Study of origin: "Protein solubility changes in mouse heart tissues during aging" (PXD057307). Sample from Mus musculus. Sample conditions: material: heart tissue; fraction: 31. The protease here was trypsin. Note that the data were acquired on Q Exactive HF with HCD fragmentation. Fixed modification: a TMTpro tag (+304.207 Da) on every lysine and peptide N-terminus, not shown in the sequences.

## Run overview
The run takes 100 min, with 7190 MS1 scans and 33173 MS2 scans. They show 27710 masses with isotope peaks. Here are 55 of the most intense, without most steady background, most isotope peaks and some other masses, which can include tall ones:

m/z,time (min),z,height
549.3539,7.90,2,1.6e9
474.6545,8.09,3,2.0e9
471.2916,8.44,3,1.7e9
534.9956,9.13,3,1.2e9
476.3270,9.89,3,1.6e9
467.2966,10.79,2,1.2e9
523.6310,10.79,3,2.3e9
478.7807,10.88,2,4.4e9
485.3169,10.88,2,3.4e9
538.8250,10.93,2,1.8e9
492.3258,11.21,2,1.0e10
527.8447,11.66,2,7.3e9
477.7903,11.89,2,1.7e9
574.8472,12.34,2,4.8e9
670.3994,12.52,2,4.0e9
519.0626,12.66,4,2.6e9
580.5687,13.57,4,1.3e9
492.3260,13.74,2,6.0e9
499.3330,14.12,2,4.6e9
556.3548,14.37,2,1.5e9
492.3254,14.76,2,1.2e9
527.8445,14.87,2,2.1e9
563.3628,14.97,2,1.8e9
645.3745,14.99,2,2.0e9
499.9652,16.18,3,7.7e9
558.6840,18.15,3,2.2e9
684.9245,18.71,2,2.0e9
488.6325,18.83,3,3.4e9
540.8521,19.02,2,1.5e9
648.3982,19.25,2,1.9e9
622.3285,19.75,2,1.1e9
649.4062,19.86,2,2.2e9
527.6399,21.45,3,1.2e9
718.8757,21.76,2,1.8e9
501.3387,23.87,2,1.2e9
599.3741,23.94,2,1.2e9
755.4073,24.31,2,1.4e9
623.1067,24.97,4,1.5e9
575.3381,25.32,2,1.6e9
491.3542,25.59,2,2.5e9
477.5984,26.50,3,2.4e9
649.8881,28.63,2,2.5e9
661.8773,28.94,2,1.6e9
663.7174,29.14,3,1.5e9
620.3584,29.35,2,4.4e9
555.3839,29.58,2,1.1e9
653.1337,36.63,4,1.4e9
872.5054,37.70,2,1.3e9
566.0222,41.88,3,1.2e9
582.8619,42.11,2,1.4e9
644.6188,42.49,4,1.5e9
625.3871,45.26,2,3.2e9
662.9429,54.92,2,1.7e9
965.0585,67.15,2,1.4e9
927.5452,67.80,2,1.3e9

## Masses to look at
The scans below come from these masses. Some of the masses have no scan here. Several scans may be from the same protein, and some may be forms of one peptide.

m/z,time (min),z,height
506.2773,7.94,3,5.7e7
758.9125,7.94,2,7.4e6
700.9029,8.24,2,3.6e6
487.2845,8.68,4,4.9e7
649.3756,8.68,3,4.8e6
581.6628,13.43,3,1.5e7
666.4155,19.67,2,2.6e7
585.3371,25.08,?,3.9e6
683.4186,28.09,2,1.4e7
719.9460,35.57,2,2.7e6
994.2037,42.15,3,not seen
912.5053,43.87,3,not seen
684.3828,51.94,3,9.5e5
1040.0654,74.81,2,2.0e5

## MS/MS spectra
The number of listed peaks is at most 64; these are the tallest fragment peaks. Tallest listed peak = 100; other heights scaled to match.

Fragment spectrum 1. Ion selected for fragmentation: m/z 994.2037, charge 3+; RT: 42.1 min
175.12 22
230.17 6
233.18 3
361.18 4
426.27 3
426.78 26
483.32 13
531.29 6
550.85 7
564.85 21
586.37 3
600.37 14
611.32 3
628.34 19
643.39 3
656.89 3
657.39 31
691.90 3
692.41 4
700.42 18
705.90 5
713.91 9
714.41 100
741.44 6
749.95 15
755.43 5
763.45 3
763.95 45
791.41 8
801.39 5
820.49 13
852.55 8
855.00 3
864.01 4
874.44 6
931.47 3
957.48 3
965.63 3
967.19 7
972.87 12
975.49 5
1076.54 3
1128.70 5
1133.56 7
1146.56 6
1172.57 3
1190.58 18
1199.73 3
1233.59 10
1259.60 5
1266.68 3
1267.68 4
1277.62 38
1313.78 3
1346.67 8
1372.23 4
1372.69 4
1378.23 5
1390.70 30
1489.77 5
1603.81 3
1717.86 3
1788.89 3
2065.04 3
Peak annotations:
m/z 175.12: y1
m/z 361.18: y3
m/z 426.78: b2++
m/z 483.32: b3++
m/z 531.29: y5
m/z 564.85: b4++
m/z 600.37: b5++
m/z 611.32: y6-NH3
m/z 628.34: y6
m/z 657.39: b6++
m/z 705.90: b7-NH3++
m/z 714.41: b7++
m/z 755.43: b8-NH3++
m/z 763.95: b8++
m/z 791.41: y7
m/z 820.49: b9++
m/z 852.55: b2
m/z 855.00: b10-H2O++
m/z 864.01: b10++
m/z 874.44: y8-CH4SO
m/z 965.63: b3
m/z 972.87: prec-CH4SO+++
m/z 975.49: y9-CH4SO
m/z 1076.54: y10-CH4SO
m/z 1128.70: b4
m/z 1133.56: y11-CH4SO
m/z 1190.58: y12-CH4SO
m/z 1199.73: b5
m/z 1277.62: y13-CH4SO
m/z 1313.78: b6
m/z 1390.70: y14-CH4SO
m/z 1489.77: y15-CH4SO
m/z 1603.81: y16-CH4SO
m/z 1717.86: y17-CH4SO
m/z 1788.89: y18-CH4SO
m/z 2065.04: y20-CH4SO
Hits: {"KDLYANNVLSGGTTM(ox)YPGIADR": "confident"}
From: Actin, aortic smooth muscle (Acta2, P62737) (or a close relative)

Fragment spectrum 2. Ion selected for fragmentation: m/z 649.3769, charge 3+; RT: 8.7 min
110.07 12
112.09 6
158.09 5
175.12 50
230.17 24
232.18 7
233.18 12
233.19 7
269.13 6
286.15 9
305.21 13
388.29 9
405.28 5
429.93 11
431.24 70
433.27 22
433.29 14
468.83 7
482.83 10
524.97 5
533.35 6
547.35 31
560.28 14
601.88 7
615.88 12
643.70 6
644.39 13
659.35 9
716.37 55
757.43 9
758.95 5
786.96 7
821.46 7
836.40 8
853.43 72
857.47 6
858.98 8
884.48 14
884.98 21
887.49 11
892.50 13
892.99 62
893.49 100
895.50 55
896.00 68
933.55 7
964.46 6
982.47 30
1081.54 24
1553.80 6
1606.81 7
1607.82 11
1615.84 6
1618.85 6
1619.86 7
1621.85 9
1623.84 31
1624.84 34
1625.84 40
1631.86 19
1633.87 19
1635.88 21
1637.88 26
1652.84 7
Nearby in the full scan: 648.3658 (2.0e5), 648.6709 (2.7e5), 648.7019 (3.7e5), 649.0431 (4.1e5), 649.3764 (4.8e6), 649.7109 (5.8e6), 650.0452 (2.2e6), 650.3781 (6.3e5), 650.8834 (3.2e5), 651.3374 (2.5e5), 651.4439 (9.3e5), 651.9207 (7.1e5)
Peak annotations:
m/z 110.07: immonium H
m/z 112.09: immonium R-NH3
m/z 158.09: y1-NH3
m/z 175.12: y1
m/z 286.15: y2-NH3
m/z 305.21: tag ion
m/z 405.28: a1
m/z 431.24: y4
m/z 433.27: b1
m/z 433.29: b2++
m/z 482.83: b3++
m/z 547.35: b4++
m/z 560.28: y5
m/z 615.88: b5++
m/z 643.70: prec-NH3+++
m/z 644.39: b6++
m/z 659.35: y6
m/z 716.37: y7
m/z 757.43: y11++
m/z 786.96: b9++
m/z 836.40: y8-NH3
m/z 853.43: y8
m/z 964.46: y9-H2O
m/z 982.47: y9
m/z 1081.54: y10
Hits: {"QKVEHGVEGAQR": "confident"}
From: Junctophilin-2 (Jph2, Q9ET78)

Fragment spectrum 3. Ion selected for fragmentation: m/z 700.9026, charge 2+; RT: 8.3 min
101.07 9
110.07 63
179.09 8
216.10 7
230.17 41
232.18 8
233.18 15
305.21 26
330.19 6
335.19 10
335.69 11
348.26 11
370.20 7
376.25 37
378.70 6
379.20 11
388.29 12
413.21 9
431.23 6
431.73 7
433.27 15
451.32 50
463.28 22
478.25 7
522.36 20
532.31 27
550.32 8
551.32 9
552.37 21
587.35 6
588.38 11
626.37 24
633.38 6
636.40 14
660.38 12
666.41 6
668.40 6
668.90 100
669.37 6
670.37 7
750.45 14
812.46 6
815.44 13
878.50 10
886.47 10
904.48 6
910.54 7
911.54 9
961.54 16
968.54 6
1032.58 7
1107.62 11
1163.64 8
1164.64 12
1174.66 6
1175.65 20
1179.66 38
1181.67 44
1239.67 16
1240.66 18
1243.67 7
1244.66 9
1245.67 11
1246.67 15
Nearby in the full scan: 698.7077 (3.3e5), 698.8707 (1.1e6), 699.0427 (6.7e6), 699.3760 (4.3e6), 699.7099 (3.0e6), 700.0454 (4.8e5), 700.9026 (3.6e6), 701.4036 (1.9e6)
Peak annotations:
m/z 101.07: immonium Q
m/z 305.21: tag ion
m/z 433.27: b1
m/z 451.32: y1
m/z 522.36: y2
m/z 666.41: y4
m/z 968.54: y7
Hits: {"QSTNSGAK": "likely", "AM(ox)QNNAK": "unlikely"}
From: Junctophilin-2 (Jph2, Q9ET78), if the peptide is right

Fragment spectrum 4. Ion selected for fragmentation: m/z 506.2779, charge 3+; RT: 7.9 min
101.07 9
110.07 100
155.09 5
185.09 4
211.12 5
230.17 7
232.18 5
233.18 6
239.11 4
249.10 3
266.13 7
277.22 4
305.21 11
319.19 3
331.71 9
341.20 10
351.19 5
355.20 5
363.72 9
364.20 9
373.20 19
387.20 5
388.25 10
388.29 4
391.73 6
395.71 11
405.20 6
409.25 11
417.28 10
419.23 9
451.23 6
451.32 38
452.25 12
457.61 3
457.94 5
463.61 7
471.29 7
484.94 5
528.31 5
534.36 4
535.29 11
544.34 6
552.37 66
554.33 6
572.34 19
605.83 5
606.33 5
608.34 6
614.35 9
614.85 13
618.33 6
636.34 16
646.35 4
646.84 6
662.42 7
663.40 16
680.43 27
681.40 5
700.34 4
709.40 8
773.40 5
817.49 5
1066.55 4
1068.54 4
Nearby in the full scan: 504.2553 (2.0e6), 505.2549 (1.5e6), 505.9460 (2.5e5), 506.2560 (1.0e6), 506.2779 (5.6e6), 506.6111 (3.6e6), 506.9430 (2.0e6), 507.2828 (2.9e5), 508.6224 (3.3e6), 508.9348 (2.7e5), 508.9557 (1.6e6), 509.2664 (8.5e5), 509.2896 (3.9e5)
Peak annotations:
m/z 101.07: immonium Q
m/z 110.07: immonium H
m/z 211.12: int TH-CO
m/z 239.11: int TH
m/z 266.13: int HQ
m/z 305.21: tag ion
m/z 331.71: y3-H2O++
m/z 409.25: y4++
m/z 451.32: y1
m/z 452.25: b1
m/z 484.94: prec-CH4SO+++
m/z 534.36: y2-H2O
m/z 535.29: b2-CH4SO
m/z 552.37: y2
m/z 636.34: b3-CH4SO
m/z 662.42: y3-H2O
m/z 663.40: y3-NH3
m/z 680.43: y3
m/z 700.34: b3
m/z 773.40: b4-CH4SO
m/z 817.49: y4
Hits: {"M(ox)M(ox)THQTK": "confident"}
From: NADH-ubiquinone oxidoreductase chain 2 (mt-Nd2, P03893)

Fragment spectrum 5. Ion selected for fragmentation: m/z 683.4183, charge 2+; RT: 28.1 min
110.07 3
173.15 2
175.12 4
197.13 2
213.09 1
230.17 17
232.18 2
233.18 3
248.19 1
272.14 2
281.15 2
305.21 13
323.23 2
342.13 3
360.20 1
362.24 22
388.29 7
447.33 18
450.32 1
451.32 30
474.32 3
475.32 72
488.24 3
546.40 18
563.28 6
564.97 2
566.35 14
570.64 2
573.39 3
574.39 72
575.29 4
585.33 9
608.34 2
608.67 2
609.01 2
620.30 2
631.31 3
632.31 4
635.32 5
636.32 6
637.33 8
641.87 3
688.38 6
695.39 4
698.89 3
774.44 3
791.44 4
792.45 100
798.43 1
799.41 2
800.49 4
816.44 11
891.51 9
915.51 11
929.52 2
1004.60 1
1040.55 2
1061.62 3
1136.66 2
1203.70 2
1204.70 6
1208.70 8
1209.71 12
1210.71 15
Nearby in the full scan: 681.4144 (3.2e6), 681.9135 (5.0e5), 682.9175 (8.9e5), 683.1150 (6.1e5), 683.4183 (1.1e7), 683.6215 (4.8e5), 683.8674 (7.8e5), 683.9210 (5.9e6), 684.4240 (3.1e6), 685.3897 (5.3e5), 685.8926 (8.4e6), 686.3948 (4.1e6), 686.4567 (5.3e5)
Peak annotations:
m/z 197.13: int VP
m/z 305.21: tag ion
m/z 342.13: int PED
m/z 362.24: b1
m/z 447.33: a2
m/z 451.32: y1
m/z 475.32: b2
m/z 546.40: a3
m/z 566.35: y2
m/z 574.39: b3
m/z 695.39: y3
m/z 774.44: y4-H2O
m/z 792.45: y4
m/z 800.49: b5
m/z 891.51: y5
m/z 915.51: b6
m/z 1004.60: y6
Hits: {"GLVPEDK": "confident"}
From: Ubiquitin domain-containing protein UBFD1 (Ubfd1, Q78JW9)

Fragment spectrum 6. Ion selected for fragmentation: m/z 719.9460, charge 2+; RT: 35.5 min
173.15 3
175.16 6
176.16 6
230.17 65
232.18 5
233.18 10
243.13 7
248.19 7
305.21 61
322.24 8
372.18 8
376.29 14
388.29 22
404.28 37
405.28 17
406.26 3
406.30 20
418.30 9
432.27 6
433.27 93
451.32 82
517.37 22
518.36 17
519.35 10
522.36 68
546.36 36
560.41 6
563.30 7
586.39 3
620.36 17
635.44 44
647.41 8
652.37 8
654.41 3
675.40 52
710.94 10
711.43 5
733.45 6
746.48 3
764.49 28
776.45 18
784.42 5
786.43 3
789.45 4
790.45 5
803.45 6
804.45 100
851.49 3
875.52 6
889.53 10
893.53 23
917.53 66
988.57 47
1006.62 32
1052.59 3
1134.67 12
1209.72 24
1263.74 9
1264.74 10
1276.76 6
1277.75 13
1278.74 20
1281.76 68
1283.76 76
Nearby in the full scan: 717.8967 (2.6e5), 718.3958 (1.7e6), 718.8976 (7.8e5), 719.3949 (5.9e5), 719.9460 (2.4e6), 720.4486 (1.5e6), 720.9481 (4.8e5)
Peak annotations:
m/z 243.13: int LE
m/z 305.21: tag ion
m/z 372.18: int LEE
m/z 405.28: a1
m/z 433.27: b1
m/z 451.32: y1
m/z 518.36: a2
m/z 522.36: y2
m/z 546.36: b2
m/z 635.44: y3
m/z 647.41: a3
m/z 675.40: b3
m/z 710.94: prec-H2O++
m/z 711.43: prec-NH3++
m/z 746.48: y4-H2O
m/z 764.49: y4
m/z 776.45: a4
m/z 786.43: b4-H2O
m/z 804.45: b4
m/z 875.52: y5-H2O
m/z 889.53: a5
m/z 893.53: y5
m/z 917.53: b5
m/z 988.57: b6
m/z 1006.62: y6
Hits: {"QLEELAK": "confident"}
From: Glutathione synthetase (Gss, P51855)

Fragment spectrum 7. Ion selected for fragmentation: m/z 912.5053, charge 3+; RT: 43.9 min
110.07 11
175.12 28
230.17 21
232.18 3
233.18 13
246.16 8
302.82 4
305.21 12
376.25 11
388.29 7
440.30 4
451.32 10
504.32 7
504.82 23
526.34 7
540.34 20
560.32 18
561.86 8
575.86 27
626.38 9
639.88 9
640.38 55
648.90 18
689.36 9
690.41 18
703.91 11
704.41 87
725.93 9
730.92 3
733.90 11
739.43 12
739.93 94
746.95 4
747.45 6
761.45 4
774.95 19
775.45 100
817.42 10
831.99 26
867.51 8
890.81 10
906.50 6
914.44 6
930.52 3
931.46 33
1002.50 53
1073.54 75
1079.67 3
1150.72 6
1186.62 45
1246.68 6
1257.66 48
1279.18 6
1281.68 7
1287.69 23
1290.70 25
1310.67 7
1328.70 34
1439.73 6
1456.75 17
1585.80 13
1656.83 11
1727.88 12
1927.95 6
Peak annotations:
m/z 175.12: y1
m/z 246.16: y2
m/z 305.21: tag ion
m/z 376.25: b1
m/z 440.30: b3++
m/z 504.82: b4++
m/z 540.34: b5++
m/z 560.32: y5
m/z 575.86: b6++
m/z 640.38: b7++
m/z 689.36: y6
m/z 704.41: b8++
m/z 730.92: b9-H2O++
m/z 739.93: b9++
m/z 775.45: b10++
m/z 817.42: y7
m/z 831.99: b11++
m/z 867.51: b12++
m/z 906.50: prec-H2O+++
m/z 914.44: y8-NH3
m/z 931.46: y8
m/z 1002.50: y9
m/z 1073.54: y10
m/z 1079.67: b5
m/z 1150.72: b6
m/z 1186.62: y11
m/z 1257.66: y12
m/z 1328.70: y13
m/z 1439.73: y14-NH3
m/z 1456.75: y14
m/z 1585.80: y15
m/z 1656.83: y16
m/z 1727.88: y17
m/z 1927.95: y19
Hits: {"AKAEAAEQAALAANQESNIAR": "confident"}
From: Junctophilin-2 (Jph2, Q9ET78)

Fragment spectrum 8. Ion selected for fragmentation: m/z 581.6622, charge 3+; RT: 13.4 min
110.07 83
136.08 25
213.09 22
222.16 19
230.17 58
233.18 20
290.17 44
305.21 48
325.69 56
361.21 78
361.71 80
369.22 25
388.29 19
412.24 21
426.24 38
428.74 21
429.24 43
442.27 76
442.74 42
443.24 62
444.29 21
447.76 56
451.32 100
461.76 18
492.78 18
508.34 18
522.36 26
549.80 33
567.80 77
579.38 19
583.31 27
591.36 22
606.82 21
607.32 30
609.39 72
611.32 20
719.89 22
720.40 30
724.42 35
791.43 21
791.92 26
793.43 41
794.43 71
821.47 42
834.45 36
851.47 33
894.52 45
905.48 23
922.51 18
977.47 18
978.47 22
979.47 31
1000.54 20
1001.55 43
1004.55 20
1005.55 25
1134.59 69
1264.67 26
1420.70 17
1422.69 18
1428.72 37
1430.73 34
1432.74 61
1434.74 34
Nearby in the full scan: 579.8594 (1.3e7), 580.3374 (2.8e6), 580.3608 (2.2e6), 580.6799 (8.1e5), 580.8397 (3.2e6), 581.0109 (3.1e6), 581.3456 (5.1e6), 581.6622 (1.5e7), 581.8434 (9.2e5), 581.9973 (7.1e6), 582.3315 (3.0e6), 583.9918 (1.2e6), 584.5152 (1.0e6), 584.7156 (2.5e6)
Peak annotations:
m/z 305.21: tag ion
m/z 369.22: b3++
m/z 426.24: b4++
m/z 451.32: y1
m/z 461.76: b5++
m/z 522.36: y2
m/z 567.80: b7++
m/z 591.36: b2-NH3
m/z 609.39: y3
m/z 611.32: b8++
m/z 720.40: b3-NH3
m/z 724.42: y4
m/z 821.47: y5
m/z 834.45: b4-NH3
m/z 851.47: b4
m/z 894.52: a5
m/z 905.48: b5-NH3
m/z 922.51: b5
m/z 1001.55: b6-H2O
m/z 1134.59: b7
Hits: {"RFENAPDSAK": "confident"}
From: ELKS/Rab6-interacting/CAST family member 1 (Erc1, Q99MI1)

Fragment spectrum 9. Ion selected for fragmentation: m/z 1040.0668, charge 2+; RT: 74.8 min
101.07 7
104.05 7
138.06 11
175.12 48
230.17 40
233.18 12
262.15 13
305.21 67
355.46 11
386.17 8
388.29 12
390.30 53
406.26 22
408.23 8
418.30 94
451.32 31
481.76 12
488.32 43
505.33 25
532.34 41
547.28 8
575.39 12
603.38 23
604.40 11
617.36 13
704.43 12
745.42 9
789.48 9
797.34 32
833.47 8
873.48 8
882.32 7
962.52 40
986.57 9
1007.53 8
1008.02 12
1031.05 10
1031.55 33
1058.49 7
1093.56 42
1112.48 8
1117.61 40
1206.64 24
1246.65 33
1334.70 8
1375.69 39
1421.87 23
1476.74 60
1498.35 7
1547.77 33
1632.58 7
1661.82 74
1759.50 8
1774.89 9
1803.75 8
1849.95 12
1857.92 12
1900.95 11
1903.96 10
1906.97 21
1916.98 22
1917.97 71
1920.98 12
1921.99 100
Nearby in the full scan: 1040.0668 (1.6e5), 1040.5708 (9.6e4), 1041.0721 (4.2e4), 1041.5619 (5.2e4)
Peak annotations:
m/z 101.07: immonium Q
m/z 104.05: immonium M
m/z 175.12: y1
m/z 262.15: y2
m/z 305.21: tag ion
m/z 386.17: int QQE
m/z 390.30: a1
m/z 418.30: b1
m/z 488.32: y4
m/z 532.34: b2
m/z 575.39: a3
m/z 603.38: b3
m/z 617.36: y5
m/z 704.43: b4
m/z 745.42: y6
m/z 833.47: b5
m/z 873.48: y7
m/z 962.52: b6
m/z 986.57: y8
m/z 1031.05: prec-H2O++
m/z 1031.55: prec-NH3++
m/z 1093.56: b7
m/z 1117.61: y9
m/z 1206.64: b8
m/z 1246.65: y10
m/z 1334.70: b9
m/z 1375.69: y11
m/z 1476.74: y12
m/z 1547.77: y13
m/z 1661.82: y14
Hits: {"LNATEEMLQQELLSR": "confident"}
From: Liprin-beta-1 (Ppfibp1, Q8C8U0)

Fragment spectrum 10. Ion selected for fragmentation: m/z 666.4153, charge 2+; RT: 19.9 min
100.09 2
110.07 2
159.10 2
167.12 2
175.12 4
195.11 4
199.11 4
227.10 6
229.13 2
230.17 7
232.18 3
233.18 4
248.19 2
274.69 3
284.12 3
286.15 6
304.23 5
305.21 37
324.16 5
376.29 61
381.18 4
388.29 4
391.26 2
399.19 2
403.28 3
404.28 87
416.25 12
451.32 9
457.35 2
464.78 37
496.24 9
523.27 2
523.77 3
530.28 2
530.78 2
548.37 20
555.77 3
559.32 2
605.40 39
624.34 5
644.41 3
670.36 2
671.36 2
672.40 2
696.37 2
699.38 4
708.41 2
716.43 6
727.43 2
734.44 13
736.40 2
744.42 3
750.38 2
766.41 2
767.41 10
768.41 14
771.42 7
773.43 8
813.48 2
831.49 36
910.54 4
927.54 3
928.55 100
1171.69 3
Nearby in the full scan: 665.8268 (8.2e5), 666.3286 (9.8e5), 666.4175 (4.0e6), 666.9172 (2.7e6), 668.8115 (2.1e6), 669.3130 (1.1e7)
Peak annotations:
m/z 167.12: int PP-CO
m/z 195.11: int PP
m/z 199.11: int PE-CO
m/z 227.10: int PE
m/z 284.12: int PEG
m/z 305.21: tag ion
m/z 324.16: int PPE
m/z 376.29: a1
m/z 381.18: int PPEG
m/z 404.28: b1
m/z 416.25: y5++
m/z 451.32: y1
m/z 464.78: y6++
m/z 548.37: y2
m/z 605.40: y3
m/z 716.43: y4-H2O
m/z 727.43: b4
m/z 734.44: y4
m/z 813.48: y5-H2O
m/z 831.49: y5
m/z 910.54: y6-H2O
m/z 928.55: y6
Hits: {"VPPEGPK": "confident"}
From: BAG family molecular chaperone regulator 3 (Bag3, Q9JLV1)

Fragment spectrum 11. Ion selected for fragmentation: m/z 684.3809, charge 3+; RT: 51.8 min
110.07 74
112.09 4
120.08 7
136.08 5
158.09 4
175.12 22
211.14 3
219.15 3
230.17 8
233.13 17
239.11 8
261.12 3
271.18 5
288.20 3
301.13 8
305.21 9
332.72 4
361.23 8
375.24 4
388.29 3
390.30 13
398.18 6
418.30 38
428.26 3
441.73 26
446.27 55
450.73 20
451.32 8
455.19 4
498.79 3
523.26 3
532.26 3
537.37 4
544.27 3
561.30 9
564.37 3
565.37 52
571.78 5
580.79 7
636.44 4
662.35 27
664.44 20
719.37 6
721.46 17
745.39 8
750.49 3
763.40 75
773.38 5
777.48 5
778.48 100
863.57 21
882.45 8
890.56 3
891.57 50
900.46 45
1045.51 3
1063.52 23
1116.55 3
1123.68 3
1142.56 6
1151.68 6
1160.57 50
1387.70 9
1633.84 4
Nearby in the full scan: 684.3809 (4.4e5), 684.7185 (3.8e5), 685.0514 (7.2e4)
Peak annotations:
m/z 110.07: immonium H
m/z 112.09: immonium R-NH3
m/z 120.08: immonium F
m/z 136.08: immonium Y
m/z 158.09: y1-NH3
m/z 175.12: y1
m/z 211.14: int LP
m/z 233.13: int PY-CO
m/z 239.11: int HT
m/z 261.12: int PY
m/z 271.18: y2-NH3
m/z 288.20: y2
m/z 301.13: int YH
m/z 305.21: tag ion
m/z 375.24: y3
m/z 390.30: a1
m/z 398.18: int PYH
m/z 418.30: b1
m/z 428.26: y4-H2O
m/z 441.73: y8-H2O++
m/z 446.27: y4
m/z 450.73: y8++
m/z 455.19: int HTTD
m/z 523.26: y9-H2O++
m/z 532.26: y9++
m/z 537.37: a2
m/z 544.27: y5-NH3
m/z 561.30: y5
m/z 565.37: b2
m/z 571.78: y10-H2O++
m/z 580.79: y10++
m/z 636.44: a3
m/z 662.35: y6
m/z 664.44: b3
m/z 721.46: b4
m/z 745.39: y7-H2O
m/z 750.49: a5
m/z 763.40: y7
m/z 778.48: b5
m/z 863.57: a6
m/z 882.45: y8-H2O
m/z 891.57: b6
m/z 900.46: y8
m/z 1045.51: y9-H2O
m/z 1063.52: y9
m/z 1123.68: a8
m/z 1142.56: y10-H2O
m/z 1151.68: b8
m/z 1160.57: y10
m/z 1387.70: y13
m/z 1633.84: y15
Hits: {"IFVGGLPYHTTDASLR": "confident"}
From: RNA-binding protein 38 (Rbm38, Q62176) (or a close relative)

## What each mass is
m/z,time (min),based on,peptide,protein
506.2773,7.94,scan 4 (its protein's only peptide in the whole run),M(ox)M(ox)THQTK,mt-Nd2 (rests on one peptide)
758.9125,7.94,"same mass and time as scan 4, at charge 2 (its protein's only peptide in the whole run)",M(ox)M(ox)THQTK,mt-Nd2 (rests on one peptide)
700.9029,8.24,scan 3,QSTNSGAK (uncertain),"Jph2, if the peptide is right"
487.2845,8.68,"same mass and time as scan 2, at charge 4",QKVEHGVEGAQR,Jph2
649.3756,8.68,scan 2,QKVEHGVEGAQR,Jph2
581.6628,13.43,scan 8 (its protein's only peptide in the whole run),RFENAPDSAK,Erc1 (rests on one peptide)
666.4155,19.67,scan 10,VPPEGPK,Bag3
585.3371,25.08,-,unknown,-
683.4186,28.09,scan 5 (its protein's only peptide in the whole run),GLVPEDK,Ubfd1 (rests on one peptide)
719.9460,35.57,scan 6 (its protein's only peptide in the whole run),QLEELAK,Gss (rests on one peptide)
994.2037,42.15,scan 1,KDLYANNVLSGGTTM(ox)YPGIADR,Acta2 (or a close relative)
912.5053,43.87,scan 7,AKAEAAEQAALAANQESNIAR,Jph2
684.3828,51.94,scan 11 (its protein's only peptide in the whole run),IFVGGLPYHTTDASLR,Rbm38 (or a close relative) (rests on one peptide)
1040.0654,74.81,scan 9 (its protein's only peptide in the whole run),LNATEEMLQQELLSR,Ppfibp1 (rests on one peptide)

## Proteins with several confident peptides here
- Scans 2 and 7: 2 peptides of Junctophilin-2 (Jph2, Q9ET78). These scans cover residues 358-369 and 390-410 of its 696 residues. Scan 3 may belong here too.